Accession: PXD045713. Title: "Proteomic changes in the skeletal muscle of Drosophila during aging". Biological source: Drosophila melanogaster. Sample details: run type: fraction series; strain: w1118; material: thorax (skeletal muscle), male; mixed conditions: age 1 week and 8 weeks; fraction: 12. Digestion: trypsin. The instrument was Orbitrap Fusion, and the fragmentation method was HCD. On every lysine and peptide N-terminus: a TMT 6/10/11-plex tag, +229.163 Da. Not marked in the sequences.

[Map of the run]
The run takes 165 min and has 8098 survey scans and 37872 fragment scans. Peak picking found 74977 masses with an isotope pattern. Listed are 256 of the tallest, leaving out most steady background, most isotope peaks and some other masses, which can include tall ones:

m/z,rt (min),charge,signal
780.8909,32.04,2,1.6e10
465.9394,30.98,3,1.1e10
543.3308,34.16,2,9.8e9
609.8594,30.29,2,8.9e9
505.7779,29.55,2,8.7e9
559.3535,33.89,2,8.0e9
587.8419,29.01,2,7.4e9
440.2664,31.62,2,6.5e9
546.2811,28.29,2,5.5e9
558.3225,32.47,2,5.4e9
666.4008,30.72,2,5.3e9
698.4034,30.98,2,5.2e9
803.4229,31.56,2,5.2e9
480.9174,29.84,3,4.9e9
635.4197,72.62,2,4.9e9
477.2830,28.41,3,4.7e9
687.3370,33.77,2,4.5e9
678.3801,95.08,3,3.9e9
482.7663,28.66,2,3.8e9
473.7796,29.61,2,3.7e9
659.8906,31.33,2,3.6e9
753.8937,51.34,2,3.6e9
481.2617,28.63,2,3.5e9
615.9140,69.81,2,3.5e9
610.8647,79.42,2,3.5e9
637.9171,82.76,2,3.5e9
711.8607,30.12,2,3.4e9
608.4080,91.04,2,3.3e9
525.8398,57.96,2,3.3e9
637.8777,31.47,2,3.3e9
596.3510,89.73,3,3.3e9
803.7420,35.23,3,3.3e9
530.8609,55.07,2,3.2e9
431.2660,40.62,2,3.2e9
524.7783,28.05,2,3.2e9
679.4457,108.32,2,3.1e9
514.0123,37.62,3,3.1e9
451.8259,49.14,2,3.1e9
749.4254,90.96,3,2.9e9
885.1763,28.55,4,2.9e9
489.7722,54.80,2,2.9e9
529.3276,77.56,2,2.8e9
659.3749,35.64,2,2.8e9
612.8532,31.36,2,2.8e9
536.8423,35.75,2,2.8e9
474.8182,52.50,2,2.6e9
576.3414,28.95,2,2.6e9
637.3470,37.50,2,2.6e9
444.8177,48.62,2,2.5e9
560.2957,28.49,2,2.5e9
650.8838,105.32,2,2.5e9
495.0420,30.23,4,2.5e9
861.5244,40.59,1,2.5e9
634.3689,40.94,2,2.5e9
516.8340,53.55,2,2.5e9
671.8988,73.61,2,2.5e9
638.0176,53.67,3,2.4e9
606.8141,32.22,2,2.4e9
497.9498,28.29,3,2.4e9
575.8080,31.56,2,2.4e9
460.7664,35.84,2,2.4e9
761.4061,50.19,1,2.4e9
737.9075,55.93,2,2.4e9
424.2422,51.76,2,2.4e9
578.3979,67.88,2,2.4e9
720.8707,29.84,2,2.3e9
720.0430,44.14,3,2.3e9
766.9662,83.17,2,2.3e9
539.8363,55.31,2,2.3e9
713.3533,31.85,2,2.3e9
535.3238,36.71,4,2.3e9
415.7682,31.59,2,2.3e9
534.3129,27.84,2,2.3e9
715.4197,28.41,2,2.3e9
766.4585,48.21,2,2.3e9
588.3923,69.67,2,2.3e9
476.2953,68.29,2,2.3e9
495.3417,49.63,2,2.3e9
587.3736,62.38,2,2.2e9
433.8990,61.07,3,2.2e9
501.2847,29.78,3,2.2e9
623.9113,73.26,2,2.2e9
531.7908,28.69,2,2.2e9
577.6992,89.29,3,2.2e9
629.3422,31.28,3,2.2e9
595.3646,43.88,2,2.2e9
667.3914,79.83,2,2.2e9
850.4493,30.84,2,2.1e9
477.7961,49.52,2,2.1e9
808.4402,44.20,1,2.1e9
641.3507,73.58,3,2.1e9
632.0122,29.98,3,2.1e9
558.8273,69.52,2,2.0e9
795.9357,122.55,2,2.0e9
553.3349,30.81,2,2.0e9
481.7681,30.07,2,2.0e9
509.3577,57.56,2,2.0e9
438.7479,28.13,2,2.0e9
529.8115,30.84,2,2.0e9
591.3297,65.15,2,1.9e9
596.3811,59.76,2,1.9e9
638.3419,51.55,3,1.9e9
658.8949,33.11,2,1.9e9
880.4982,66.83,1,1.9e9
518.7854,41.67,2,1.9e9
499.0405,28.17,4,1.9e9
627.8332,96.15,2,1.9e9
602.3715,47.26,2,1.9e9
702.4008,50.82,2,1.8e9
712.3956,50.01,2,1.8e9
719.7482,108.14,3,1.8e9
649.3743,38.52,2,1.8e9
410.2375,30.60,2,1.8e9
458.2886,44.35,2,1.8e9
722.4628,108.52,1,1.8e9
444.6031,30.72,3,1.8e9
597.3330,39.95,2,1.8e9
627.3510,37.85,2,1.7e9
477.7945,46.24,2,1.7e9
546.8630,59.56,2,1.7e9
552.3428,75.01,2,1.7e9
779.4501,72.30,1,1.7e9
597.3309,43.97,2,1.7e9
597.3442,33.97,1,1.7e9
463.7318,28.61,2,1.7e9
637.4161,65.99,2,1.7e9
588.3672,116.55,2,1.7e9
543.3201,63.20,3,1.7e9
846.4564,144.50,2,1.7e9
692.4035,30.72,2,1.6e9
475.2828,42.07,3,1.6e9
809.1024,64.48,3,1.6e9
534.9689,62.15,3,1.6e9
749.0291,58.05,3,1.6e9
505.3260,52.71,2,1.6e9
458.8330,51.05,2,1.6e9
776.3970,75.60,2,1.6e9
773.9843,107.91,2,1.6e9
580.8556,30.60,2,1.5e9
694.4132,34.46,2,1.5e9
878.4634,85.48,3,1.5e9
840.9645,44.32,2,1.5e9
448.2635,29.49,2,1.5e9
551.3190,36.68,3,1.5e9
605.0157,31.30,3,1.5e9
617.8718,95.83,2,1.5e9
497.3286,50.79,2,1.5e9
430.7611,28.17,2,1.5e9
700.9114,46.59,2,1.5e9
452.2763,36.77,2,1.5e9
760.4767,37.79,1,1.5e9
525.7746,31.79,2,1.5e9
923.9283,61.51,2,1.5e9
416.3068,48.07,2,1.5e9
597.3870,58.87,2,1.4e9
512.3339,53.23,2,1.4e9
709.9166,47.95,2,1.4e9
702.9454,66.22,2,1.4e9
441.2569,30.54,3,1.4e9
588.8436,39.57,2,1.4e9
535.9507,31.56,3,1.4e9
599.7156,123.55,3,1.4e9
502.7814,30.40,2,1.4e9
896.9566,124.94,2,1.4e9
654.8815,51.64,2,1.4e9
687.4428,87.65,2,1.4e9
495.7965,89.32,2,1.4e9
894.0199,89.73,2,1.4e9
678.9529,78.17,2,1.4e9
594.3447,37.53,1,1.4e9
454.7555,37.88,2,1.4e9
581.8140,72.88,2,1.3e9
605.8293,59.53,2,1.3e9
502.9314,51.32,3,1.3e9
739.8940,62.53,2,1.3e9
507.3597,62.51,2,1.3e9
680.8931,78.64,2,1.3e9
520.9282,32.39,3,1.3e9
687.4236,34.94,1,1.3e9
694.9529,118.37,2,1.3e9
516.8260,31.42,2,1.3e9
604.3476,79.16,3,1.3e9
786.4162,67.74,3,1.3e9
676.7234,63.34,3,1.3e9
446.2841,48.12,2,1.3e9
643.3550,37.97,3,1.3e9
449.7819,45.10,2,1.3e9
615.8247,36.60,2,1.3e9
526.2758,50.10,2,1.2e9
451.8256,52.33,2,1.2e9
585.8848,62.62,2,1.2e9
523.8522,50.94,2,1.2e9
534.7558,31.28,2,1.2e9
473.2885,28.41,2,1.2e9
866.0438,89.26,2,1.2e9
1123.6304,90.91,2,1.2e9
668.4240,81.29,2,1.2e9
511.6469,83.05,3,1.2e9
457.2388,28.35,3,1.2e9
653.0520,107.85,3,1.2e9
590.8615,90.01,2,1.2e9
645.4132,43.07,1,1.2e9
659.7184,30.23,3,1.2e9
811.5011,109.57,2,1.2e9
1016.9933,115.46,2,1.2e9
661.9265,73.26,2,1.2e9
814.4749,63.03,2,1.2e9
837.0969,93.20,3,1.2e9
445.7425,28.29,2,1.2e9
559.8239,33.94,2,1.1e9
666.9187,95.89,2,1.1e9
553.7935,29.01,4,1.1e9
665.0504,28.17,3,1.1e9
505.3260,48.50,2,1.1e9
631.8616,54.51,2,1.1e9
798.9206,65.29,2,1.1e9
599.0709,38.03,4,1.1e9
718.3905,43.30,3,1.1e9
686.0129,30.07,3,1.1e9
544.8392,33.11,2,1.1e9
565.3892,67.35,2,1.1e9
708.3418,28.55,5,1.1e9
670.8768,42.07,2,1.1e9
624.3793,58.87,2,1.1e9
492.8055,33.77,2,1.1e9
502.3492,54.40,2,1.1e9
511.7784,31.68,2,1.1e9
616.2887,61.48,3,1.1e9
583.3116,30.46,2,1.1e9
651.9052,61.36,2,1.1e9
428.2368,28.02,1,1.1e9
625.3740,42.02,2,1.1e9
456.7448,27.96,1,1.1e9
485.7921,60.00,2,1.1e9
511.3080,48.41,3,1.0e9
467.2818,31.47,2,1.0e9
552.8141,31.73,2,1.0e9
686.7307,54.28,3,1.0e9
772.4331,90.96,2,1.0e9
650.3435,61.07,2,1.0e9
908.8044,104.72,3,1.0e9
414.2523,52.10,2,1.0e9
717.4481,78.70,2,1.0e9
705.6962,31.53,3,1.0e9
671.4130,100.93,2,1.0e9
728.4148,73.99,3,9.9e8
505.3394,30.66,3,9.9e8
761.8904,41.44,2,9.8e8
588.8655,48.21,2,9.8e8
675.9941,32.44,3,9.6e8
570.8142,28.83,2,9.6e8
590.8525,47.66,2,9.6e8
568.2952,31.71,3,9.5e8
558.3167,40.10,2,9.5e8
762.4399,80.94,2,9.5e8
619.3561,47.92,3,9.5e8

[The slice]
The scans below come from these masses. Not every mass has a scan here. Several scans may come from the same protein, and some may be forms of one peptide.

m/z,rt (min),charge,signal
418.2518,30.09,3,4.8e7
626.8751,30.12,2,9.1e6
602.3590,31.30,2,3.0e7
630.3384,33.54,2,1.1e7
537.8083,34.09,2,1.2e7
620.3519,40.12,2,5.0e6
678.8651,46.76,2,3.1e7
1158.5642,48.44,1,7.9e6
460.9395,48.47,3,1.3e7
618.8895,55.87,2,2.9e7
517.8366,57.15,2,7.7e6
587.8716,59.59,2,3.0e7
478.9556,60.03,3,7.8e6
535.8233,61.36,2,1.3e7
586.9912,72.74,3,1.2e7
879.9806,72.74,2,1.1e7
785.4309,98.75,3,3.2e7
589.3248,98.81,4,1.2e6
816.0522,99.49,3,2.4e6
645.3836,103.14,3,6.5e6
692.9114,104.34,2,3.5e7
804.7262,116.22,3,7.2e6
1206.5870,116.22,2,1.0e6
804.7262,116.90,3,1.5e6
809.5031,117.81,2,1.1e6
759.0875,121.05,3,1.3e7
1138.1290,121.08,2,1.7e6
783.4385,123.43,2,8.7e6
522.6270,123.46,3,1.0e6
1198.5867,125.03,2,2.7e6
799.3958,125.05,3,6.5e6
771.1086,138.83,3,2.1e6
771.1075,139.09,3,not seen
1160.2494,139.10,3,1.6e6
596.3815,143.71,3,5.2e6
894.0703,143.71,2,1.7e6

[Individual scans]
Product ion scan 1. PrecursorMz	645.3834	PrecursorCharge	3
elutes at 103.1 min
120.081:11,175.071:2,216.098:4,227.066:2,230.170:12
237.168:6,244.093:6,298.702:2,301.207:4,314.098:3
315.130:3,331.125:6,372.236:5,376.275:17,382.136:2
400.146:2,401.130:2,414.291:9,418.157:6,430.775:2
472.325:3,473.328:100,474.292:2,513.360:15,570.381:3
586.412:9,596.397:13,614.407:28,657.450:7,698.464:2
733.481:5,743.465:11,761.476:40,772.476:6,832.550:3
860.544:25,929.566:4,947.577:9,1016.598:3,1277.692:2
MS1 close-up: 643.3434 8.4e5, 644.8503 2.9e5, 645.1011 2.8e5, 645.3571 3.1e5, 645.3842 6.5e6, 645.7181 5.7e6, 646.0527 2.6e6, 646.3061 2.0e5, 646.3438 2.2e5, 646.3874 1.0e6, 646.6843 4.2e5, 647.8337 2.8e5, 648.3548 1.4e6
Proposed peptide: ALVTFVSSQDALPK
Confidence: 99%
Close rivals: nothing close
Ion assignments: 120.081 Imm-F | 175.071 internal SS | 216.098 internal SQ | 230.170 tag ion | 237.168 y2^2+ | 244.093 internal QD | 301.207 b1 | 315.130 internal QDA | 331.125 internal SQD | 376.275 y1 | 414.291 b2 | 418.157 internal SSQD | 473.328 y2 | 513.360 b3 | 586.412 y3 | 596.397 b4-H2O | 614.407 b4 | 657.450 y4 | 733.481 a5 | 743.465 b5-H2O | 761.476 b5 | 772.476 y5 | 832.550 a6 | 860.544 b6 | 929.566 b7-H2O | 947.577 b7 | 1016.598 b8-H2O | 1277.692 b10

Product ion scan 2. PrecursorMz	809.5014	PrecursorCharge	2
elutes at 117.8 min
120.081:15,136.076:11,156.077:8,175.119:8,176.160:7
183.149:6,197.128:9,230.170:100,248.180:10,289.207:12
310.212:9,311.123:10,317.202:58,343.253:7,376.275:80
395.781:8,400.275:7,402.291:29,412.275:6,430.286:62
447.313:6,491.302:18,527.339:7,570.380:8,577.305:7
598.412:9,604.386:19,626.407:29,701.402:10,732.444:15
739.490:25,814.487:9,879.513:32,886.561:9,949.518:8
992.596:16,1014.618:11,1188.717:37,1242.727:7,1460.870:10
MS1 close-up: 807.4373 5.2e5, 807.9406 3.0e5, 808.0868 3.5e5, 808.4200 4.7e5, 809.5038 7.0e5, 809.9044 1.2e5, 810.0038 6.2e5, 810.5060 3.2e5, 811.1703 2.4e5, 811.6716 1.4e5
Proposed peptide: SLPVFIVADAK
Confidence: 55%
Close rivals: SPLVIFVADAK (10%); SPLVFIVADAK (10%); anything else (25%)
Two adjacent residues could be the other way round.
Ion assignments for the leading candidate: 120.081 Imm-F | 197.128 internal PV | 230.170 tag ion | 289.207 a1 | 310.212 internal LPV | 317.202 b1 | 376.275 y1 | 402.291 a2 | 412.275 b2-H2O | 430.286 b2 | 447.313 y2 | 527.339 b3 | 598.412 a4 | 626.407 b4 | 732.444 y5 | 886.561 b6 | 992.596 y7 | 1188.717 y9 | 1242.727 b10

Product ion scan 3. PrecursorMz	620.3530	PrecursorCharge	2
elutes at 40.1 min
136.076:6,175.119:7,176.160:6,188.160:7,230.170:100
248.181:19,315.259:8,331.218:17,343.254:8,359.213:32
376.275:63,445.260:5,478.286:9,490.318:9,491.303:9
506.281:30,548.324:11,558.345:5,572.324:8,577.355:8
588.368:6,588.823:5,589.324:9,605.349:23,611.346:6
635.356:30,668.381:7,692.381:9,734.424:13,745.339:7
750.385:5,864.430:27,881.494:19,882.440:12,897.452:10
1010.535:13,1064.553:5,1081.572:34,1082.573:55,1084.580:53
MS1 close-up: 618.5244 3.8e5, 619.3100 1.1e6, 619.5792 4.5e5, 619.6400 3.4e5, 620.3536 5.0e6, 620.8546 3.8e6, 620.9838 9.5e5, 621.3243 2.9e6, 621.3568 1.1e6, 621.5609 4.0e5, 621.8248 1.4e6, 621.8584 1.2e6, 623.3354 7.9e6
Proposed peptide: EFVSGDK
Confidence: 99%
Close rivals: nothing close
Ion assignments: 230.170 tag ion | 331.218 a1 | 359.213 b1 | 376.275 y1 | 478.286 a2 | 491.303 y2 | 506.281 b2 | 548.324 y3 | 577.355 a3 | 605.349 b3 | 611.346 precursor-H2O^2+ | 635.356 y4 | 692.381 b4 | 734.424 y5 | 864.430 b6 | 881.494 y6

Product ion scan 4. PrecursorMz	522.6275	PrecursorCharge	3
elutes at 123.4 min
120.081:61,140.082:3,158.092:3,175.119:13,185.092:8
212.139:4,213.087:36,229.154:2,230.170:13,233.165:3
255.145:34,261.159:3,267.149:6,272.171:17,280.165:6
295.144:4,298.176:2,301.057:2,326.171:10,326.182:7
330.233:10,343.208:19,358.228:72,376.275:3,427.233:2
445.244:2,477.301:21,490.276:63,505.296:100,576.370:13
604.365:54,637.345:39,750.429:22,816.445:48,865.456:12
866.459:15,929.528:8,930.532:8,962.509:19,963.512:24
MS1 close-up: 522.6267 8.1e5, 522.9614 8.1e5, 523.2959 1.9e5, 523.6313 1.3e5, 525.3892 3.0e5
Proposed peptide: QFVPDLFFAPR
Confidence: 99%
Close rivals: nothing close
Ion assignments: 120.081 Imm-F | 158.092 y1-NH3 | 175.119 y1 | 185.092 internal PD-CO | 213.087 internal PD | 230.170 tag ion | 233.165 internal LF-CO | 255.145 y2-NH3 | 261.159 internal LF | 267.149 internal FF-CO | 272.171 y2 | 295.144 internal FF | 326.171 internal PDL | 326.182 y3-NH3 | 330.233 a1 | 343.208 y3 | 358.228 b1 | 477.301 a2 | 490.276 y4 | 505.296 b2 | 576.370 a3 | 604.365 b3 | 637.345 y5 | 750.429 y6 | 816.445 b5 | 865.456 y7 | 929.528 b6 | 930.532 b6 M+1 | 962.509 y8

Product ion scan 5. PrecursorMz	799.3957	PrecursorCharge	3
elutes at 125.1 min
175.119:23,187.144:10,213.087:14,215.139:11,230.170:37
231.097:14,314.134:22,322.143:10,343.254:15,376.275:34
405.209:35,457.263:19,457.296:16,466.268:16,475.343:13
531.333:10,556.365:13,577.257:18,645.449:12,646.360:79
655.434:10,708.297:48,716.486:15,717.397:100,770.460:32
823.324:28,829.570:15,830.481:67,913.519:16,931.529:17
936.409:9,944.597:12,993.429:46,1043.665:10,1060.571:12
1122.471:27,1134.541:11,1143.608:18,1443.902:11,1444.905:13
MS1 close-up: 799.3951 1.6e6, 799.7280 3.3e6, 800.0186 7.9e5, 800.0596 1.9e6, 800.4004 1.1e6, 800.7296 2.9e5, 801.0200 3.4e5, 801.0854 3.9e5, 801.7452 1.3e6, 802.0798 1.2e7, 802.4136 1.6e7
Proposed peptide: TSIDALTETLEGLDMGDTER
Confidence: 99%
Close rivals: nothing close
Ion assignments: 175.119 y1 | 187.144 internal LT-CO | 213.087 internal TE-H2O | 215.139 internal LT | 230.170 tag ion | 231.097 internal TE | 405.209 y3 | 531.333 b3 | 577.257 y5 | 646.360 b4 | 708.297 y6 | 717.397 b5 | 823.324 y7 | 830.481 b6 | 913.519 b7-H2O | 931.529 b7 | 936.409 y8 | 993.429 y9 | 1060.571 b8 | 1122.471 y10 | 1143.608 b9-H2O

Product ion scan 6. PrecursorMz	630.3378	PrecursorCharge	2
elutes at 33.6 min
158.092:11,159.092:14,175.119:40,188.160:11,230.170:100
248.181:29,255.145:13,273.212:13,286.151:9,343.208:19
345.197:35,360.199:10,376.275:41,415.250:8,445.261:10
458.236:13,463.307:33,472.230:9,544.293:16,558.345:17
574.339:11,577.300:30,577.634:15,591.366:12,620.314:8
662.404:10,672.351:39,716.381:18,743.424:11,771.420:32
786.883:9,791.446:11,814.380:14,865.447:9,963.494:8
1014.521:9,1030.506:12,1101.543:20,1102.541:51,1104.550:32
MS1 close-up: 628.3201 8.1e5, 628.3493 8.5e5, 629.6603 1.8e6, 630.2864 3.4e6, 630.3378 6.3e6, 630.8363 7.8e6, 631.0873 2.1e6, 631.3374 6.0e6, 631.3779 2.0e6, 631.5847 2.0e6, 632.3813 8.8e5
Proposed peptide: GQEQVWGAR
Confidence: 99%
Close rivals: nothing close
Ion assignments: 158.092 y1-NH3 | 159.092 Imm-W | 175.119 y1 | 230.170 tag ion | 286.151 y3-NH3 | 415.250 b2 | 472.230 y4-NH3 | 544.293 b3 | 672.351 b4 | 716.381 y6 | 743.424 a5 | 771.420 b5 | 1014.521 b7

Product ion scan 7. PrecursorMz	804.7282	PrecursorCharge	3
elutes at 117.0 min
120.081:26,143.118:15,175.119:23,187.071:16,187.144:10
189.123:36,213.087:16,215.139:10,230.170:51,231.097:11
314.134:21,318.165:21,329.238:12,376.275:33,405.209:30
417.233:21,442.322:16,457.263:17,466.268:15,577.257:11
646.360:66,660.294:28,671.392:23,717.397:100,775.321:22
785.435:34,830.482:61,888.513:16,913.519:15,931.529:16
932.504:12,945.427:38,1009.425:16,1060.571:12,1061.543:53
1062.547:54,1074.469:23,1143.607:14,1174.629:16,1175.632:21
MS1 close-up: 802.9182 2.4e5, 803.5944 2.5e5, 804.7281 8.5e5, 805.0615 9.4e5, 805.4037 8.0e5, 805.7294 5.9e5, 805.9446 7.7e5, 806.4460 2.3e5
Compared with scan 5, the neutral mass is about 16.00 Da heavier. The peaks in common include scan 5's b4, b5, b6, b7, b8, y1, y3 and y5. Shifted by that mass: scan 5's y9 to 1009.425.
Proposed peptide: TSIDALTETLEGLDM(ox)GDTER
Confidence: 90%
Close rivals: nothing close
Ion assignments: 175.119 y1 | 230.170 tag ion | 405.209 y3 | 577.257 y5 | 646.360 b4 | 660.294 y6-CH4SO | 717.397 b5 | 775.321 y7-CH4SO | 830.482 b6 | 913.519 b7-H2O | 931.529 b7 | 945.427 y9-CH4SO | 1009.425 y9 | 1060.571 b8 | 1074.469 y10-CH4SO | 1143.607 b9-H2O

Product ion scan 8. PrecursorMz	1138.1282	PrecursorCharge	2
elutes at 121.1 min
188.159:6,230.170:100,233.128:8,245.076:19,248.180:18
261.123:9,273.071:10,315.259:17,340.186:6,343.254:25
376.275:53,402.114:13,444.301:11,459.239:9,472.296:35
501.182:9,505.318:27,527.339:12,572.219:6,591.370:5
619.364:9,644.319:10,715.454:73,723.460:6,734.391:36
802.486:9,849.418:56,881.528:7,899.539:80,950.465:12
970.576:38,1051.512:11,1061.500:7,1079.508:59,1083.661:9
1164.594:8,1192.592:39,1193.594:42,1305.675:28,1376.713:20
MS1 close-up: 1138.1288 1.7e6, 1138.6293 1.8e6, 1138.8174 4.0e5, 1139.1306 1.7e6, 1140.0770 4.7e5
Proposed peptide: LEFDDTELLAPSPLEK
Confidence: 99%
Close rivals: nothing close
Ion assignments: 230.170 tag ion | 315.259 a1 | 340.186 internal PLE | 343.254 b1 | 376.275 y1 | 444.301 a2 | 472.296 b2 | 505.318 y2 | 591.370 a3 | 619.364 b3 | 715.454 y4 | 734.391 b4 | 802.486 y5 | 849.418 b5 | 881.528 y6-H2O | 899.539 y6 | 950.465 b6 | 970.576 y7 | 1051.512 a7 | 1061.500 b7-H2O | 1079.508 b7 | 1083.661 y8 | 1164.594 a8 | 1192.592 b8 | 1193.594 b8 M+1 | 1305.675 b9 | 1376.713 b10

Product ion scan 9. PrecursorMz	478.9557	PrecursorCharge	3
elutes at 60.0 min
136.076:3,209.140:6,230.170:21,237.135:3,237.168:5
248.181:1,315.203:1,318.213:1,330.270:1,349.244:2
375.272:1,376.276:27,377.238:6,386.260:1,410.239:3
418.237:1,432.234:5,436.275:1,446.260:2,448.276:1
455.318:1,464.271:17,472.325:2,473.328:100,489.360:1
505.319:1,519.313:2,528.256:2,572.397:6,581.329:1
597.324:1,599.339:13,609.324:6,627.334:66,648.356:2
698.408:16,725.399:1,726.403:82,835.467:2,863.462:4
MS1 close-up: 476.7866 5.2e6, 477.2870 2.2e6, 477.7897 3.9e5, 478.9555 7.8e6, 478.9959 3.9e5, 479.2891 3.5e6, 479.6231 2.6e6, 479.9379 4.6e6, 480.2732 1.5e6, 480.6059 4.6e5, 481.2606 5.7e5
Proposed peptide: FSYVHVPK
Confidence: 99%
Close rivals: nothing close
Ion assignments: 136.076 Imm-Y | 209.140 internal VH-CO | 230.170 tag ion | 237.135 internal VH | 237.168 y2^2+ | 349.244 a1 | 376.276 y1 | 377.238 b1 | 432.234 b5^2+ | 436.275 a2 | 446.260 b2-H2O | 455.318 y2-H2O | 464.271 b2 | 473.328 y2 | 572.397 y3 | 599.339 a3 | 609.324 b3-H2O | 627.334 b3 | 698.408 a4 | 726.403 b4 | 835.467 a5 | 863.462 b5

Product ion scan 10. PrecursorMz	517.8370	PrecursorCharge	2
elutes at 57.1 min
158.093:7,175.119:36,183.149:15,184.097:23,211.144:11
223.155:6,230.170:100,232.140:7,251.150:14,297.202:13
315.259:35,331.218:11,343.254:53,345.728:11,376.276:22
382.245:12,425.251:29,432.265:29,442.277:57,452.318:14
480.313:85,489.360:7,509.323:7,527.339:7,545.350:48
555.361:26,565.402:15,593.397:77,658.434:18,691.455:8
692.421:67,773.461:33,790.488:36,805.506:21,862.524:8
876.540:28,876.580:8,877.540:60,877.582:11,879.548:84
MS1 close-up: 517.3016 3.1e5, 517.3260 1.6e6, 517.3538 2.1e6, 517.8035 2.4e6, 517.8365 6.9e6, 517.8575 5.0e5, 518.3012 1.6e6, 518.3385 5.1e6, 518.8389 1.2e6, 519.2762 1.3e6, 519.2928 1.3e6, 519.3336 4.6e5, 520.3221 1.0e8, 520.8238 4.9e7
Proposed peptide: LHLPLGR
Confidence: 99%
Close rivals: nothing close
Ion assignments: 158.093 y1-NH3 | 175.119 y1 | 183.149 internal LP-CO | 211.144 internal LP | 223.155 internal HL-CO | 230.170 tag ion | 232.140 y2 | 251.150 internal HL | 315.259 a1 | 343.254 b1 | 345.728 b4^2+ | 425.251 y4-NH3 | 442.277 y4 | 452.318 a2 | 480.313 b2 | 509.323 precursor-NH3^2+ | 555.361 y5 | 565.402 a3 | 593.397 b3 | 692.421 y6

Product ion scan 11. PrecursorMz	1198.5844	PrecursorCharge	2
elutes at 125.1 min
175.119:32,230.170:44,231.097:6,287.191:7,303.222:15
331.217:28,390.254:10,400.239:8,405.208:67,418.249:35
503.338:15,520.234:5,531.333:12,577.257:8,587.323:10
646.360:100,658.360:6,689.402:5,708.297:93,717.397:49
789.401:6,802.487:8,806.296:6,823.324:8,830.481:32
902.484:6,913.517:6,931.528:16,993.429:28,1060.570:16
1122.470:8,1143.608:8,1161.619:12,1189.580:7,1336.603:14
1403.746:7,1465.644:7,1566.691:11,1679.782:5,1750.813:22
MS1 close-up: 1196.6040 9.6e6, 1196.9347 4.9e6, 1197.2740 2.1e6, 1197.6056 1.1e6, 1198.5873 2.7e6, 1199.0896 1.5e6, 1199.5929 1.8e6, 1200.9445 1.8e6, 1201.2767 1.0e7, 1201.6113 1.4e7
The same neutral mass as scan 5, in a different charge state and at about the same time. Shared peaks include scan 5's b8, y1, y3, y5, y6, y7, y9 and y10.
Proposed peptide: TSIDALTETLEGLDMGDTER
Confidence: 99%
Close rivals: nothing close
Ion assignments: 175.119 y1 | 230.170 tag ion | 231.097 internal TE | 303.222 a1 | 331.217 b1 | 390.254 a2 | 400.239 b2-H2O | 405.208 y3 | 418.249 b2 | 503.338 a3 | 520.234 y4 | 531.333 b3 | 577.257 y5 | 646.360 b4 | 689.402 a5 | 708.297 y6 | 717.397 b5 | 802.487 a6 | 806.296 y7-NH3 | 823.324 y7 | 830.481 b6 | 913.517 b7-H2O | 931.528 b7 | 993.429 y9 | 1060.570 b8 | 1122.470 y10 | 1143.608 b9-H2O | 1161.619 b9 | 1189.580 precursor-H2O^2+ | 1336.603 y12 | 1403.746 b11 | 1465.644 y13 | 1566.691 y14 | 1679.782 y15 | 1750.813 y16

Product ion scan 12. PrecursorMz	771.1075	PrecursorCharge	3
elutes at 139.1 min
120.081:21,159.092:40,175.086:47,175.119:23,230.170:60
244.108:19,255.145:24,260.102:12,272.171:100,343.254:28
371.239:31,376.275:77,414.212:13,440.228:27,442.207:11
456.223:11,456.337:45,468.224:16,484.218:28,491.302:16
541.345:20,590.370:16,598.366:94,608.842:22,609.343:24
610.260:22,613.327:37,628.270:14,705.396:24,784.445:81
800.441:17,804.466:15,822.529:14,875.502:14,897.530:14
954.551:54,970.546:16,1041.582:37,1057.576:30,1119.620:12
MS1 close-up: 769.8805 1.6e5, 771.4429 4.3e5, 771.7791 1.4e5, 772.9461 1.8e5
Proposed peptide: ILPPATWSPPFAVDVDK
Confidence: 99%
Close rivals: nothing close
Ion assignments: 120.081 Imm-F | 159.092 Imm-W | 230.170 tag ion | 343.254 b1 | 376.275 y1 | 456.223 internal PATW | 456.337 b2 | 468.224 internal WSPP | 491.302 y2 | 590.370 y3 | 608.842 y9^2+ | 609.343 y9^2+ M+1 | 705.396 y4 | 804.466 y5 | 822.529 b6 | 875.502 y6 | 1119.620 y8

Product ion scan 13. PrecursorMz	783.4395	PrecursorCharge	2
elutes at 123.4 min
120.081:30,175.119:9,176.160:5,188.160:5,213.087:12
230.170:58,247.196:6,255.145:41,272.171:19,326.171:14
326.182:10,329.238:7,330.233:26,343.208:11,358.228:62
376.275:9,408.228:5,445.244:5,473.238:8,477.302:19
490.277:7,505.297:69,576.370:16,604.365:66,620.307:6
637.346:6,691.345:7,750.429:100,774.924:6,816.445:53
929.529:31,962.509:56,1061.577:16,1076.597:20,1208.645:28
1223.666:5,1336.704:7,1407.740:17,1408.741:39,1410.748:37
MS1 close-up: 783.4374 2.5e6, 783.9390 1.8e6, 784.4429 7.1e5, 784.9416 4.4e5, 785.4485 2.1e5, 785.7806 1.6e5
The same neutral mass as scan 4, at another charge and at about the same time. Recurring here: that scan's b6, y1, y2, y3, y4, y5, y6 and y8.
Proposed peptide: QFVPDLFFAPR
Confidence: 99%
Close rivals: nothing close
Ion assignments: 120.081 Imm-F | 175.119 y1 | 213.087 internal PD | 230.170 tag ion | 255.145 y2-NH3 | 272.171 y2 | 326.171 internal PDL | 326.182 y3-NH3 | 330.233 a1 | 343.208 y3 | 358.228 b1 | 408.228 internal LFF | 473.238 internal PDLF | 477.302 a2 | 490.277 y4 | 505.297 b2 | 576.370 a3 | 604.365 b3 | 620.307 internal PDLFF | 637.346 y5 | 691.345 internal PDLFFA | 750.429 y6 | 774.924 precursor-NH3^2+ | 816.445 b5 | 929.529 b6 | 962.509 y8 | 1061.577 y9 | 1076.597 b7 | 1208.645 y10 | 1223.666 b8

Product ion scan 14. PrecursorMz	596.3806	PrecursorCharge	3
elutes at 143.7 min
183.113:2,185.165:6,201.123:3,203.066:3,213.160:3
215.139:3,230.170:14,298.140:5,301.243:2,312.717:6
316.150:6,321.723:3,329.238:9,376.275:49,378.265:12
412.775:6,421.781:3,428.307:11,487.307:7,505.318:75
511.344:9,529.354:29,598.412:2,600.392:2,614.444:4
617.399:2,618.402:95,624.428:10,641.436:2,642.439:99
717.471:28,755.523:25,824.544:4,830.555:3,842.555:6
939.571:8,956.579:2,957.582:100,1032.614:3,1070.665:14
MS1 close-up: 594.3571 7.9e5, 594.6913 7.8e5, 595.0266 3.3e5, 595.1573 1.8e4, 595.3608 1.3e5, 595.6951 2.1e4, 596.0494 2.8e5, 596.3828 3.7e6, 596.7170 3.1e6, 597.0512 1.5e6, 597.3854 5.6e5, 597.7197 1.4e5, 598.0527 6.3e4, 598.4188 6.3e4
Proposed peptide: VVTLISDLVLEK
Confidence: 99%
Close rivals: nothing close
Ion assignments: 183.113 internal VT-H2O | 185.165 internal LV-CO | 201.123 internal VT | 203.066 internal SD | 213.160 internal LV | 215.139 internal TL | 230.170 tag ion | 298.140 internal ISD-H2O | 301.243 a1 | 316.150 internal ISD | 329.238 b1 | 376.275 y1 | 428.307 b2 | 487.307 y2-H2O | 505.318 y2 | 511.344 b3-H2O | 529.354 b3 | 600.392 y3-H2O | 614.444 a4 | 618.402 y3 | 624.428 b4-H2O | 642.439 b4 | 717.471 y4 | 755.523 b5 | 824.544 b6-H2O | 830.555 y5 | 842.555 b6 | 939.571 b7-H2O | 957.582 b7 | 1032.614 y7 | 1070.665 b8

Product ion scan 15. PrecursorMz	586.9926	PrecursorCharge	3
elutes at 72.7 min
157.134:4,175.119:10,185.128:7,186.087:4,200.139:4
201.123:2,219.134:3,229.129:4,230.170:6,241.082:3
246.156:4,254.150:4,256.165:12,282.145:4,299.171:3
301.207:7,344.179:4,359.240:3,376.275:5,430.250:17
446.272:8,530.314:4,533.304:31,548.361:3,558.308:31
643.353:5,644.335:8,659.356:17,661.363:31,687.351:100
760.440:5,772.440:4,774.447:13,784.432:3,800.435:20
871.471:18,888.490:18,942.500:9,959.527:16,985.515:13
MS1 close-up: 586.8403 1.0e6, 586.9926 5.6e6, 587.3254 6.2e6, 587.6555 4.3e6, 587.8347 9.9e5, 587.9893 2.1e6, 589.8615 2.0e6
Proposed peptide: AEQEIANLQSSLAR
Confidence: 99%
Close rivals: nothing close
Ion assignments: 157.134 internal IA-CO | 175.119 y1 | 185.128 internal IA | 186.087 internal AN | 201.123 internal SL | 229.129 y2-NH3 | 230.170 tag ion | 246.156 y2 | 299.171 internal IAN | 301.207 b1 | 359.240 y3 | 430.250 b2 | 446.272 y4 | 530.314 a3 | 533.304 y5 | 558.308 b3 | 643.353 y6-H2O | 644.335 y6-NH3 | 659.356 a4 | 661.363 y6 | 687.351 b4 | 772.440 a5 | 774.447 y7 | 800.435 b5 | 871.471 b6 | 888.490 y8 | 942.500 y9-NH3 | 959.527 y9 | 985.515 b7

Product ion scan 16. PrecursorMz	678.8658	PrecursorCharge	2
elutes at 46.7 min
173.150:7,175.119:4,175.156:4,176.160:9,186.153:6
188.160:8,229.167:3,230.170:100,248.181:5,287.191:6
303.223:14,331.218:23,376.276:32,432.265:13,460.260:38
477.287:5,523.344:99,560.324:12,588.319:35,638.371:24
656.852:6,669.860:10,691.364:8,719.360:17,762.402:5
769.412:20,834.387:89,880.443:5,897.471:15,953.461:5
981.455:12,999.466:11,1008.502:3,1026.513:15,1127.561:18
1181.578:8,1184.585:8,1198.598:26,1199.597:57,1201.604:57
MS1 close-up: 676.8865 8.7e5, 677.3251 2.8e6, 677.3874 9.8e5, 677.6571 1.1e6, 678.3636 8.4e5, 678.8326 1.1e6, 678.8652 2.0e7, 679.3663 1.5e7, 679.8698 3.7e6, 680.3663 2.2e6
Proposed peptide: TEQMDFK
Confidence: 99%
Close rivals: nothing close
Ion assignments: 230.170 tag ion | 303.223 a1 | 331.218 b1 | 376.276 y1 | 432.265 a2 | 460.260 b2 | 523.344 y2 | 560.324 a3 | 588.319 b3 | 638.371 y3 | 669.860 precursor-H2O^2+ | 691.364 a4 | 719.360 b4 | 769.412 y4 | 834.387 b5 | 880.443 y5-NH3 | 897.471 y5 | 953.461 a6 | 981.455 b6 | 1008.502 y6-H2O | 1026.513 y6

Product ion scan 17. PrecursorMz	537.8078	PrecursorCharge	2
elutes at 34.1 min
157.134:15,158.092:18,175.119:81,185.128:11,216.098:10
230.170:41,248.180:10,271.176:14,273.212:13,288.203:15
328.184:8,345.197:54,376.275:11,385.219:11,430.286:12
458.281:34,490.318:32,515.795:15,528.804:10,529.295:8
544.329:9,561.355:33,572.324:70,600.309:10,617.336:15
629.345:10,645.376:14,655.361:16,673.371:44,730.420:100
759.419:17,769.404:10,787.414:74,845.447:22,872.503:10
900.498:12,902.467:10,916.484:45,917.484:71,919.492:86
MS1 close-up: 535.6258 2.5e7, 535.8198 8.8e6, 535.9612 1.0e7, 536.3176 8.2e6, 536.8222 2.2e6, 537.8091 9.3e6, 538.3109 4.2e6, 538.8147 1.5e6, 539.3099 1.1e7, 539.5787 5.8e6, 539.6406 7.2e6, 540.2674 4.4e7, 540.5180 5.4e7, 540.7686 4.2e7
Proposed peptide: DLNTNLR
Confidence: 99%
Close rivals: nothing close
Ion assignments: 158.092 y1-NH3 | 175.119 y1 | 216.098 internal NT | 230.170 tag ion | 271.176 y2-NH3 | 288.203 y2 | 345.197 b1 | 385.219 y3-NH3 | 430.286 a2 | 458.281 b2 | 528.804 precursor-H2O^2+ | 529.295 precursor-NH3^2+ | 544.329 a3 | 572.324 b3 | 600.309 y5-NH3 | 617.336 y5 | 645.376 a4 | 655.361 b4-H2O | 673.371 b4 | 730.420 y6 | 759.419 a5 | 769.404 b5-H2O | 787.414 b5 | 872.503 a6 | 900.498 b6

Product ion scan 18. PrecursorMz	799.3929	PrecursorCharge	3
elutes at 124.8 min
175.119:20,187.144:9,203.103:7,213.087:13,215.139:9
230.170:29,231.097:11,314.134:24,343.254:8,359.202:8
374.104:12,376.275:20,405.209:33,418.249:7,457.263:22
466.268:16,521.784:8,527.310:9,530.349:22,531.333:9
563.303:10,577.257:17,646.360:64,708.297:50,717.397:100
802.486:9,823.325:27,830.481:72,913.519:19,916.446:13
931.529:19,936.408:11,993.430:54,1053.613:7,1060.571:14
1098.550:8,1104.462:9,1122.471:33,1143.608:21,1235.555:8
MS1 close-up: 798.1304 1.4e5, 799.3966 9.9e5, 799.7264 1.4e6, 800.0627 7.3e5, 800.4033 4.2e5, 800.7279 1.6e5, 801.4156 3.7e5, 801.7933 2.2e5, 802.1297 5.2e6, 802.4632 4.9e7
Same neutral mass as scan 11, at another charge and at about the same time. The peaks in common include that scan's b8, y1, y3, y5, y6, y7, y9 and y10.
Proposed peptide: TSIDALTETLEGLDMGDTER
Confidence: 99%
Close rivals: nothing close
Ion assignments: 175.119 y1 | 187.144 internal LT-CO | 203.103 internal TE-CO | 213.087 internal TE-H2O | 215.139 internal LT | 230.170 tag ion | 231.097 internal TE | 405.209 y3 | 418.249 b2 | 531.333 b3 | 577.257 y5 | 646.360 b4 | 708.297 y6 | 717.397 b5 | 802.486 a6 | 823.325 y7 | 830.481 b6 | 913.519 b7-H2O | 931.529 b7 | 936.408 y8 | 993.430 y9 | 1060.571 b8 | 1104.462 y10-H2O | 1122.471 y10 | 1143.608 b9-H2O | 1235.555 y11

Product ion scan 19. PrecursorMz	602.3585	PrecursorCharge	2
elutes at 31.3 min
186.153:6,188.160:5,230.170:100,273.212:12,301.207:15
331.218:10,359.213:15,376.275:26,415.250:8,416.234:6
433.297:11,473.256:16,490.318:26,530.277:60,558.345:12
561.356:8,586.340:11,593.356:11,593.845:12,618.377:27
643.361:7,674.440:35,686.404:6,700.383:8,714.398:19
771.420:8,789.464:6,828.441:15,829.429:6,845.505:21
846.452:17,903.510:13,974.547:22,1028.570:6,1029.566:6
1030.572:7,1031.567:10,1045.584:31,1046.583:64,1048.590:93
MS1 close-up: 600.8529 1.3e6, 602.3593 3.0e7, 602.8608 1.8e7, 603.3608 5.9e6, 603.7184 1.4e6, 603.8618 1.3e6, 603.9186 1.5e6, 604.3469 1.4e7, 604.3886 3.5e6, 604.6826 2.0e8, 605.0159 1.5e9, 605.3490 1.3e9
Proposed peptide: EGGIGGAGK
Confidence: 99%
Close rivals: nothing close
Ion assignments: 230.170 tag ion | 331.218 a1 | 359.213 b1 | 376.275 y1 | 416.234 b2 | 433.297 y2 | 473.256 b3 | 558.345 a4 | 561.356 y4 | 586.340 b4 | 593.356 precursor-H2O^2+ | 593.845 precursor-NH3^2+ | 618.377 y5 | 643.361 b5 | 700.383 b6 | 771.420 b7 | 828.441 b8 | 845.505 y8

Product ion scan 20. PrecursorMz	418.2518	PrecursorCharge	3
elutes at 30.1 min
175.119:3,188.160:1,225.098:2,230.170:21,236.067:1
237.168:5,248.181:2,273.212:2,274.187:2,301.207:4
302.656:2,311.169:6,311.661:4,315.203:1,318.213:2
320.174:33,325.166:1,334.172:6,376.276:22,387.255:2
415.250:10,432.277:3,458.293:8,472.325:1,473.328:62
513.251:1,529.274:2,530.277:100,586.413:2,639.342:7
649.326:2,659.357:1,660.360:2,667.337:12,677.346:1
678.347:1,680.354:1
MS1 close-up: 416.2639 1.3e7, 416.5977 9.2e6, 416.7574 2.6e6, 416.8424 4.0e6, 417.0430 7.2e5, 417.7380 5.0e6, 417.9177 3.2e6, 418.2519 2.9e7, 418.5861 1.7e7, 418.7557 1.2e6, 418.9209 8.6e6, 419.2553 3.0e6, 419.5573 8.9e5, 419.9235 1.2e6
Proposed peptide: ANDHLPK
Confidence: 99%
Close rivals: nothing close
Ion assignments: 230.170 tag ion | 237.168 y2^2+ | 273.212 a1 | 301.207 b1 | 325.166 b4-H2O^2+ | 334.172 b4^2+ | 376.276 y1 | 387.255 a2 | 415.250 b2 | 473.328 y2 | 513.251 b3-NH3 | 530.277 b3 | 586.413 y3 | 639.342 a4 | 649.326 b4-H2O | 667.337 b4

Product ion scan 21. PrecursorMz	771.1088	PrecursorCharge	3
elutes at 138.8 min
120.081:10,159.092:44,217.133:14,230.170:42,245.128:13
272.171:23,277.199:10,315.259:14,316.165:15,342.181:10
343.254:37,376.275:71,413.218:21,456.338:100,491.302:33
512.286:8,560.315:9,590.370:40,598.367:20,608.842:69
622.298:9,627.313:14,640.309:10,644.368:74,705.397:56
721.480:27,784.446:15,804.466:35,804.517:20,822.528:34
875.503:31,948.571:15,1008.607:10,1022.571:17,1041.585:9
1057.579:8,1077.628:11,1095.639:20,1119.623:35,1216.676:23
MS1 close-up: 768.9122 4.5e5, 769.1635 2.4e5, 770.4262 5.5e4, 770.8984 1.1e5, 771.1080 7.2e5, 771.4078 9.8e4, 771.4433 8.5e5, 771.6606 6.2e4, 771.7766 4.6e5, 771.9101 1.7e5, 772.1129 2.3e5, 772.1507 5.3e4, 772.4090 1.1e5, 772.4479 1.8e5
Same precursor as scan 12 and at about the same time. Shared peaks include that scan's y1, y2, y3, y4, y5, y6, y8 and y9^2+.
Proposed peptide: ILPPATWSPPFAVDVDK
Confidence: 99%
Close rivals: nothing close
Ion assignments: 120.081 Imm-F | 159.092 Imm-W | 217.133 internal PF-CO | 230.170 tag ion | 245.128 internal PF | 315.259 a1 | 316.165 internal PFA | 342.181 internal PPF | 343.254 b1 | 376.275 y1 | 413.218 internal PPFA | 456.338 b2 | 491.302 y2 | 512.286 internal PPFAV | 560.315 y8^2+ | 590.370 y3 | 608.842 y9^2+ | 627.313 internal PPFAVD | 640.309 internal PPATWS | 705.397 y4 | 721.480 b5 | 804.466 y5 | 804.517 b6-H2O | 822.528 b6 | 875.503 y6 | 1008.607 b7 | 1022.571 y7 | 1077.628 b8-H2O | 1095.639 b8 | 1119.623 y8 | 1216.676 y9

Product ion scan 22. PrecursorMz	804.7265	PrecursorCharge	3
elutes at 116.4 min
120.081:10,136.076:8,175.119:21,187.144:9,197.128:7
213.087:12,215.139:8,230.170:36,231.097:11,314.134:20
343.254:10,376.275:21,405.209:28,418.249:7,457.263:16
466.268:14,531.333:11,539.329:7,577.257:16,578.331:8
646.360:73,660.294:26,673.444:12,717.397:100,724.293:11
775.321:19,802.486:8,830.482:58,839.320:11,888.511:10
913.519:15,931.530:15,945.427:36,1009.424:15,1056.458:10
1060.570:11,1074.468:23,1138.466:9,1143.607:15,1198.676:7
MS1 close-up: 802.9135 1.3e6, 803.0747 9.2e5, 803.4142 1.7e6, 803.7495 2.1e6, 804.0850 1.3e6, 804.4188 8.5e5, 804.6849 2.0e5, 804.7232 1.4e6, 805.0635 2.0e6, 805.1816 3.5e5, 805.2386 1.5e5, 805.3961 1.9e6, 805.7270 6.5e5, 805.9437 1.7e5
Same precursor as scan 7. The peaks in common include scan 7's b5, b6, b7, b8, y1, y3, y5 and y9.
Proposed peptide: TSIDALTETLEGLDM(ox)GDTER
Confidence: 99%
Close rivals: nothing close
Ion assignments: 175.119 y1 | 187.144 internal LT-CO | 197.128 internal LT-H2O | 213.087 internal TE-H2O | 215.139 internal LT | 230.170 tag ion | 231.097 internal TE | 405.209 y3 | 418.249 b2 | 531.333 b3 | 577.257 y5 | 646.360 b4 | 660.294 y6-CH4SO | 717.397 b5 | 724.293 y6 | 775.321 y7-CH4SO | 802.486 a6 | 830.482 b6 | 839.320 y7 | 913.519 b7-H2O | 931.530 b7 | 945.427 y9-CH4SO | 1009.424 y9 | 1060.570 b8 | 1074.468 y10-CH4SO | 1138.466 y10 | 1143.607 b9-H2O

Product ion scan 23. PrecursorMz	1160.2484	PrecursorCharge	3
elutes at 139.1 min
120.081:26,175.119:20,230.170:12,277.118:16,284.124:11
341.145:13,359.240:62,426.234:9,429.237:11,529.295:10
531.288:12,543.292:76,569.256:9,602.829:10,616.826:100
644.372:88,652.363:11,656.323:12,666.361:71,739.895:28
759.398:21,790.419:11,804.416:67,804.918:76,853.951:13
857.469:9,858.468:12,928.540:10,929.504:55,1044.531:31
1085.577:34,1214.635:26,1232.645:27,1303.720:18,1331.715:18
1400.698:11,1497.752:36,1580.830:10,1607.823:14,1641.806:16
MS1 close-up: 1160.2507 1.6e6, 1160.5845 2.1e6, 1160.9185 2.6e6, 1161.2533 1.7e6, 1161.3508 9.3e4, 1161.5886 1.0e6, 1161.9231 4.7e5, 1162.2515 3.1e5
Proposed peptide: REVENVEFVFEVMGSPGEGIDAVDLGDALR
Confidence: 99%
Close rivals: nothing close
Ion assignments: 120.081 Imm-F | 175.119 y1 | 230.170 tag ion | 277.118 internal EF | 284.124 internal PGE | 341.145 internal PGEG | 359.240 y3 | 429.237 b5^2+ | 531.288 y5 | 543.292 b7^2+ | 569.256 internal PGEGID | 616.826 b8^2+ | 644.372 y6 | 666.361 b9^2+ | 739.895 b10^2+ | 759.398 y7 | 804.416 b11^2+ | 804.918 b11^2+ M+1 | 853.951 b12^2+ | 857.469 b5 | 858.468 y8 | 929.504 y9 | 1044.531 y10 | 1085.577 b7 | 1214.635 y12 | 1232.645 b8 | 1303.720 a9 | 1331.715 b9 | 1400.698 y14 | 1497.752 y15 | 1607.823 b11 | 1641.806 y17

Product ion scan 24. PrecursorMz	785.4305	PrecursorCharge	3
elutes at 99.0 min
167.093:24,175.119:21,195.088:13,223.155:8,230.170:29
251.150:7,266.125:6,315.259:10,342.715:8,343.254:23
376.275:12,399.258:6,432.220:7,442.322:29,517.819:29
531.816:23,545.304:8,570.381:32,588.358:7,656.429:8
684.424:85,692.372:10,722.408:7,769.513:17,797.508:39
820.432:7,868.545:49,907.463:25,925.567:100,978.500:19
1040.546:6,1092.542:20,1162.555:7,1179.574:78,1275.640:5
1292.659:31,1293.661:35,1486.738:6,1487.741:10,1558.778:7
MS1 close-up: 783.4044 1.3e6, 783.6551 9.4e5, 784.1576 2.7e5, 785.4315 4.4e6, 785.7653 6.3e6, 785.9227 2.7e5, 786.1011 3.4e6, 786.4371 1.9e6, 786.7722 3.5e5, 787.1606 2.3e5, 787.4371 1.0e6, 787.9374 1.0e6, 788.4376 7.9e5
Proposed peptide: LVQNIAGHLSNASQFLQER
Confidence: 99%
Close rivals: nothing close
Ion assignments: 167.093 internal GH-CO | 175.119 y1 | 195.088 internal GH | 223.155 internal HL-CO | 230.170 tag ion | 251.150 internal HL | 266.125 internal AGH | 315.259 a1 | 343.254 b1 | 432.220 y3 | 442.322 b2 | 531.816 b8^2+ | 545.304 y4 | 570.381 b3 | 588.358 b9^2+ | 656.429 a4 | 684.424 b4 | 692.372 y5 | 769.513 a5 | 797.508 b5 | 820.432 y6 | 868.545 b6 | 907.463 y7 | 925.567 b7 | 978.500 y8 | 1092.542 y9 | 1162.555 y10-NH3 | 1179.574 y10 | 1275.640 y11-NH3 | 1292.659 y11 | 1293.661 y11 M+1 | 1486.738 y13 | 1487.741 y13 M+1

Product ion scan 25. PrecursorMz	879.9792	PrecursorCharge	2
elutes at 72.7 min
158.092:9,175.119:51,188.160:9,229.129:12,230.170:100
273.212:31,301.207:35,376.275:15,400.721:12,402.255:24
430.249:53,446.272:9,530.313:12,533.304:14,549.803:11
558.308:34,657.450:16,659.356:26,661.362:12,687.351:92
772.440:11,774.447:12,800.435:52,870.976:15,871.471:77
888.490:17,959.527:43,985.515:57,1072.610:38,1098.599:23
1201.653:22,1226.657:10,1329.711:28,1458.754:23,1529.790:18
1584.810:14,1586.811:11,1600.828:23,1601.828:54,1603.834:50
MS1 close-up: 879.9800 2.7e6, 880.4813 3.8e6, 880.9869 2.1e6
Same neutral mass as scan 15, at another charge and at about the same time. Recurring here: that scan's b7, y1, y4, y5, y6, y7, y8 and y9.
Proposed peptide: AEQEIANLQSSLAR
Confidence: 99%
Close rivals: nothing close
Ion assignments: 158.092 y1-NH3 | 175.119 y1 | 229.129 y2-NH3 | 230.170 tag ion | 273.212 a1 | 301.207 b1 | 402.255 a2 | 430.249 b2 | 446.272 y4 | 530.313 a3 | 533.304 y5 | 558.308 b3 | 659.356 a4 | 661.362 y6 | 687.351 b4 | 772.440 a5 | 774.447 y7 | 800.435 b5 | 870.976 precursor-H2O^2+ | 871.471 b6 | 888.490 y8 | 959.527 y9 | 985.515 b7 | 1072.610 y10 | 1098.599 b8 | 1201.653 y11 | 1226.657 b9 | 1329.711 y12 | 1458.754 y13

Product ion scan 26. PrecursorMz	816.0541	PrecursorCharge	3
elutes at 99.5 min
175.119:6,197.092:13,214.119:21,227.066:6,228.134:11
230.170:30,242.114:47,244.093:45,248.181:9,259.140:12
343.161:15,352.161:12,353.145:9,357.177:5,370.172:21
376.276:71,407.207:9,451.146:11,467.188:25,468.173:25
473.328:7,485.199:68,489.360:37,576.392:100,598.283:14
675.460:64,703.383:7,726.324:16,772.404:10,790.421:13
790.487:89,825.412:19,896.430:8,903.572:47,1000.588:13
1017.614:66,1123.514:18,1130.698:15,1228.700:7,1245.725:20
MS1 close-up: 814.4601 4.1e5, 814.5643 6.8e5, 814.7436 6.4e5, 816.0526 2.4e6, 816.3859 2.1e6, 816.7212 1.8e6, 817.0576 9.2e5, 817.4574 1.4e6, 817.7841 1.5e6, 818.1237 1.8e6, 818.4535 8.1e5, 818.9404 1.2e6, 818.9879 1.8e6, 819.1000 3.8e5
Proposed peptide: VDASTSMSDLANEAVGFDMTR
Confidence: 90%
Close rivals: nothing close
Ion assignments: 175.119 y1 | 230.170 tag ion | 259.140 y2-NH3 | 407.207 y3 | 703.383 b5 | 726.324 y6 | 772.404 b6-H2O | 790.421 b6 | 896.430 y8 | 1123.514 b9

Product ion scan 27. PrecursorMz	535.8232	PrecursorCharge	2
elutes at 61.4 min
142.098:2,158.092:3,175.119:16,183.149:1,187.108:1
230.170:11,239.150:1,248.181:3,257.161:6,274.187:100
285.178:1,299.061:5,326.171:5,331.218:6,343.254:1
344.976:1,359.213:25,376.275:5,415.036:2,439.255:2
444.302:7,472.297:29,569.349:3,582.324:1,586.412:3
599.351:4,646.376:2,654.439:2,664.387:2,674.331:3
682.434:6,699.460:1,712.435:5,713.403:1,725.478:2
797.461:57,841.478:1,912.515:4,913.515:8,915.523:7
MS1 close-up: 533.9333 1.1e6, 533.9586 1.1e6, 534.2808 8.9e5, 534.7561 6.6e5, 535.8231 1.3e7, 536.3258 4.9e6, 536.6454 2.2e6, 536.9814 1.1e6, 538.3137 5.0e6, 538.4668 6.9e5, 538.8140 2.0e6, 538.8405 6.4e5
Proposed peptide: ELPLDVR
Confidence: 99%
Close rivals: nothing close
Ion assignments: 158.092 y1-NH3 | 175.119 y1 | 230.170 tag ion | 257.161 y2-NH3 | 274.187 y2 | 326.171 internal PLD | 331.218 a1 | 359.213 b1 | 439.255 internal LPLD | 444.302 a2 | 472.297 b2 | 569.349 b3 | 582.324 y5-NH3 | 599.351 y5 | 654.439 a4 | 682.434 b4 | 712.435 y6 | 797.461 b5

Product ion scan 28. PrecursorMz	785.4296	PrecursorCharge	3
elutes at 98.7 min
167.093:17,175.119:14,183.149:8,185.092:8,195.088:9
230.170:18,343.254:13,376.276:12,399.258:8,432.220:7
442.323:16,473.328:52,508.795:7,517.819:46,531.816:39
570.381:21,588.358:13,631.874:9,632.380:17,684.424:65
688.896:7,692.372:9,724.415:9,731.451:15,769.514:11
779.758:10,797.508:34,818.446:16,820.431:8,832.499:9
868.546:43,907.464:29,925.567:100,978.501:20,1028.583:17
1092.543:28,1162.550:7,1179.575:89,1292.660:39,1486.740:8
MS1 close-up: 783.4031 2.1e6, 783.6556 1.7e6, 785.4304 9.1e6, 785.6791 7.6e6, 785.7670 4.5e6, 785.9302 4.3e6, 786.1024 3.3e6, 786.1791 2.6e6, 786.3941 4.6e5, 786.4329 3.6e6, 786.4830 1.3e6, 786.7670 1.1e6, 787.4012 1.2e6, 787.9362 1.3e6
The same precursor as scan 24 and at about the same time. Shared peaks include that scan's y5, y6, y7, y8, y9, y10, y11 and y13.
Proposed peptide: LVQNIAGHLSNASQFLQER
Confidence: 99%
Close rivals: nothing close
Ion assignments: 167.093 internal GH-CO | 175.119 y1 | 195.088 internal GH | 230.170 tag ion | 343.254 b1 | 432.220 y3 | 442.323 b2 | 531.816 b8^2+ | 570.381 b3 | 588.358 b9^2+ | 631.874 b10^2+ | 684.424 b4 | 688.896 b11^2+ | 692.372 y5 | 724.415 b12^2+ | 769.514 a5 | 779.758 precursor-NH3^3+ | 797.508 b5 | 820.431 y6 | 868.546 b6 | 907.464 y7 | 925.567 b7 | 978.501 y8 | 1092.543 y9 | 1162.550 y10-NH3 | 1179.575 y10 | 1292.660 y11 | 1486.740 y13

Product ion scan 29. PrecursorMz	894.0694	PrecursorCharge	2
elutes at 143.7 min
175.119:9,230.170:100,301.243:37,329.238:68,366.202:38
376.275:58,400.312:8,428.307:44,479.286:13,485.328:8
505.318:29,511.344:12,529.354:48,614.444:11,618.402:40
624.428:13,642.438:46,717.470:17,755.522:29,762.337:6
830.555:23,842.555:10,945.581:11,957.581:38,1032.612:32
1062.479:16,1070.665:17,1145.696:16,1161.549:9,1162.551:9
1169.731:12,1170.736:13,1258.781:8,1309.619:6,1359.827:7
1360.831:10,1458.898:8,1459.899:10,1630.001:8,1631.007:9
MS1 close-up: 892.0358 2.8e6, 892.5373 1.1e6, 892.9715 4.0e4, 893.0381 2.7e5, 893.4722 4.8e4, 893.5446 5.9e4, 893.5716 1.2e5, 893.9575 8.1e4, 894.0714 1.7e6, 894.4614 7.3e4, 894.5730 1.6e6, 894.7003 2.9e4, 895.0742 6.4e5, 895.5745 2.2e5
Same neutral mass as scan 14, at another charge and at about the same time. The peaks in common include that scan's b7, b8, y1, y2, y3, y4, y5 and y7.
Proposed peptide: VVTLISDLVLEK
Confidence: 99%
Close rivals: nothing close
Ion assignments: 230.170 tag ion | 301.243 a1 | 329.238 b1 | 376.275 y1 | 400.312 a2 | 428.307 b2 | 505.318 y2 | 511.344 b3-H2O | 529.354 b3 | 614.444 a4 | 618.402 y3 | 624.428 b4-H2O | 642.438 b4 | 717.470 y4 | 755.522 b5 | 830.555 y5 | 842.555 b6 | 945.581 y6 | 957.581 b7 | 1032.612 y7 | 1070.665 b8 | 1145.696 y8 | 1169.731 b9 | 1170.736 b9 M+1 | 1258.781 y9 | 1359.827 y10 | 1360.831 y10 M+1 | 1458.898 y11 | 1459.899 y11 M+1

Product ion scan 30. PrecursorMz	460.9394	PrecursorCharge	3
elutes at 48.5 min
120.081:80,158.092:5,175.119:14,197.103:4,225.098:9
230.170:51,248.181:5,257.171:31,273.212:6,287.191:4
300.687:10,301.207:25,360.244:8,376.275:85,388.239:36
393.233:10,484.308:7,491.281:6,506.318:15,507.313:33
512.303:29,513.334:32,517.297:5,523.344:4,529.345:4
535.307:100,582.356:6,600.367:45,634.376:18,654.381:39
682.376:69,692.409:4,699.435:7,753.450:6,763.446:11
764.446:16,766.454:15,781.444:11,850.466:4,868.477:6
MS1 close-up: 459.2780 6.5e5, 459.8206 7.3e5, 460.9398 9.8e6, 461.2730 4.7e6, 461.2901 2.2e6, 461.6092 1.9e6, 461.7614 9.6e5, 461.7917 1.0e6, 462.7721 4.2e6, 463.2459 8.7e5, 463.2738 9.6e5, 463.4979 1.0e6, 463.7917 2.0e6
Proposed peptide: GTFFVSHK
Confidence: 99%
Close rivals: nothing close
Ion assignments: 120.081 Imm-F | 197.103 internal SH-CO | 225.098 internal SH | 230.170 tag ion | 257.171 y2^2+ | 287.191 b1 | 300.687 y3^2+ | 360.244 a2 | 376.275 y1 | 388.239 b2 | 507.313 a3 | 513.334 y2 | 517.297 b3-H2O | 535.307 b3 | 582.356 y3-H2O | 600.367 y3 | 654.381 a4 | 682.376 b4 | 699.435 y4 | 753.450 a5 | 781.444 b5 | 850.466 b6-H2O | 868.477 b6

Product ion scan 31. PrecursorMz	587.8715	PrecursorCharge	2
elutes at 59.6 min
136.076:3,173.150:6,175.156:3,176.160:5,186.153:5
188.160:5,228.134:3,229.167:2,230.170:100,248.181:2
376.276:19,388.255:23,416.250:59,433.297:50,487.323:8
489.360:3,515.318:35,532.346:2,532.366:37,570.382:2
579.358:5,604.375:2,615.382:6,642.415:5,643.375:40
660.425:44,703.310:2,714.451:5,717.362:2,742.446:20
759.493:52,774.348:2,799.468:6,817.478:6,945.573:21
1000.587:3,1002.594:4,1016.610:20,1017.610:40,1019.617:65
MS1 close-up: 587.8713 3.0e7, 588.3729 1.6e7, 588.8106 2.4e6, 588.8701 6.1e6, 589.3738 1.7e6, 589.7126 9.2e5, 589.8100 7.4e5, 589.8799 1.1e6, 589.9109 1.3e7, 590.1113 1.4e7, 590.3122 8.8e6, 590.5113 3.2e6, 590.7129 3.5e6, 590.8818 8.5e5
Proposed peptide: TRSPAGK
Confidence: 30%
Close rivals: anything else (70%)
Ion assignments: 230.170 tag ion | 376.276 y1 | 433.297 y2 | 487.323 b2 | 579.358 precursor-NH3^2+ | 714.451 a5 | 742.446 b5 | 799.468 b6

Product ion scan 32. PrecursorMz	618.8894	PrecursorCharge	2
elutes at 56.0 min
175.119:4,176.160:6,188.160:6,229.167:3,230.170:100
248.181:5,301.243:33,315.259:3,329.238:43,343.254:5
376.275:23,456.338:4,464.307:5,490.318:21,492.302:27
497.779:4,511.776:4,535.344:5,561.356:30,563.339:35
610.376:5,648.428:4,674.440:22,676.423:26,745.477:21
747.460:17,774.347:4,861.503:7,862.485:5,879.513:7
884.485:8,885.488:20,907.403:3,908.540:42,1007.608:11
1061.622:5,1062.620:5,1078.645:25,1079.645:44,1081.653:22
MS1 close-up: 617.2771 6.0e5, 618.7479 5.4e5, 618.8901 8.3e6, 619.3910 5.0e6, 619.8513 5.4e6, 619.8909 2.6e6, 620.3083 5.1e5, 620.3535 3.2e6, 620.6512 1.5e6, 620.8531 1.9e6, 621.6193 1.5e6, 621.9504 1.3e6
Proposed peptide: VYALANK
Confidence: 99%
Close rivals: nothing close
Ion assignments: 230.170 tag ion | 301.243 a1 | 329.238 b1 | 376.275 y1 | 464.307 a2 | 490.318 y2 | 492.302 b2 | 535.344 a3 | 561.356 y3 | 563.339 b3 | 610.376 precursor-NH3^2+ | 648.428 a4 | 674.440 y4 | 676.423 b4 | 745.477 y5 | 747.460 b5 | 861.503 b6 | 908.540 y6

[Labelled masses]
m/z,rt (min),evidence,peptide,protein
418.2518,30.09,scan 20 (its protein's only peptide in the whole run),ANDHLPK,EG:103E12.2 (rests on one peptide)
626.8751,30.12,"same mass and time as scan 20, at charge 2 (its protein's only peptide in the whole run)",ANDHLPK,EG:103E12.2 (rests on one peptide)
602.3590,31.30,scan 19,EGGIGGAGK,Sin3A
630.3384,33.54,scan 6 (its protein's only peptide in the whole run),GQEQVWGAR,Ifrd1 (rests on one peptide)
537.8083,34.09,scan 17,DLNTNLR,PIG-O
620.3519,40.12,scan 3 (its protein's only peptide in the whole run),EFVSGDK,"Uncharacterized protein, isoform E (M9PEM2) (rests on one peptide)"
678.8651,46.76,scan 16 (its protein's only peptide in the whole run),TEQMDFK,Ugt35A1 (rests on one peptide)
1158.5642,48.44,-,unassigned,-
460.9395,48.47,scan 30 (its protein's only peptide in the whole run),GTFFVSHK,verm-RE (rests on one peptide)
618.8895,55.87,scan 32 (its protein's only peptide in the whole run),VYALANK,Ncc69 (rests on one peptide)
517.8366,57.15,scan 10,LHLPLGR,Stacl
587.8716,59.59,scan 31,TRSPAGK (only a guess),"Stacl, if the peptide is right"
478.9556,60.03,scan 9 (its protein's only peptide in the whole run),FSYVHVPK,GH21972p (B0BNN6) (rests on one peptide)
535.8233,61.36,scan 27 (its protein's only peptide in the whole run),ELPLDVR,Patj (rests on one peptide)
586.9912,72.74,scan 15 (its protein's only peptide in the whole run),AEQEIANLQSSLAR,LD07988p (Q9VXN3) (rests on one peptide)
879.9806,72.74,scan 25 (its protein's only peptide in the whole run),AEQEIANLQSSLAR,LD07988p (Q9VXN3) (rests on one peptide)
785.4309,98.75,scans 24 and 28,LVQNIAGHLSNASQFLQER,Cat
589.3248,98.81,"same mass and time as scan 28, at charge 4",LVQNIAGHLSNASQFLQER,Cat
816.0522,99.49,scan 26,VDASTSMSDLANEAVGFDMTR,PIG-O
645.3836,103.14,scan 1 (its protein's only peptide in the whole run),ALVTFVSSQDALPK,Ranbp16 (rests on one peptide)
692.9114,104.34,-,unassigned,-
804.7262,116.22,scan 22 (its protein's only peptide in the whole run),TSIDALTETLEGLDM(ox)GDTER,Dsor1 (rests on one peptide)
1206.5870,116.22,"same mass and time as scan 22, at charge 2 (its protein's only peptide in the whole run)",TSIDALTETLEGLDM(ox)GDTER,Dsor1 (rests on one peptide)
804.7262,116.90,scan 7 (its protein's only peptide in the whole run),TSIDALTETLEGLDM(ox)GDTER,Dsor1 (rests on one peptide)
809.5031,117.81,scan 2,SLPVFIVADAK (uncertain),-
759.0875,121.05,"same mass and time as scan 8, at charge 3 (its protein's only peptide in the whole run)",LEFDDTELLAPSPLEK,RhoGAP68F (rests on one peptide)
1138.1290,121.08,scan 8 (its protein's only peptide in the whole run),LEFDDTELLAPSPLEK,RhoGAP68F (rests on one peptide)
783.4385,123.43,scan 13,QFVPDLFFAPR,Sin3A
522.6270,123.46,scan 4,QFVPDLFFAPR,Sin3A
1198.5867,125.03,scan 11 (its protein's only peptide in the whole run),TSIDALTETLEGLDMGDTER,Dsor1 (rests on one peptide)
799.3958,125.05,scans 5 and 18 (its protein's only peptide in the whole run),TSIDALTETLEGLDMGDTER,Dsor1 (rests on one peptide)
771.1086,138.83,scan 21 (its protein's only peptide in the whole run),ILPPATWSPPFAVDVDK,Kdm5 (rests on one peptide)
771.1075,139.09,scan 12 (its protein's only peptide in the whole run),ILPPATWSPPFAVDVDK,Kdm5 (rests on one peptide)
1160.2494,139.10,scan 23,REVENVEFVFEVMGSPGEGIDAVDLGDALR,Mlc1
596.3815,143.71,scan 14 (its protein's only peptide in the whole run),VVTLISDLVLEK,Sil1 (rests on one peptide)
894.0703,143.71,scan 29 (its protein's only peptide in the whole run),VVTLISDLVLEK,Sil1 (rests on one peptide)

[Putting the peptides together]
- Scans 4, 13 and 19: 2 peptides of Paired amphipathic helix protein Sin3a (Sin3A, A0A0B4K765). These scans cover residues 1303-1313 and 1755-1763 of its 2066 residues.
- Scans 17 and 26: 2 peptides of GPI ethanolamine phosphate transferase 3, catalytic subunit (PIG-O, Q7YU86). These scans cover residues 427-433 and 961-981 of its 1077 residues.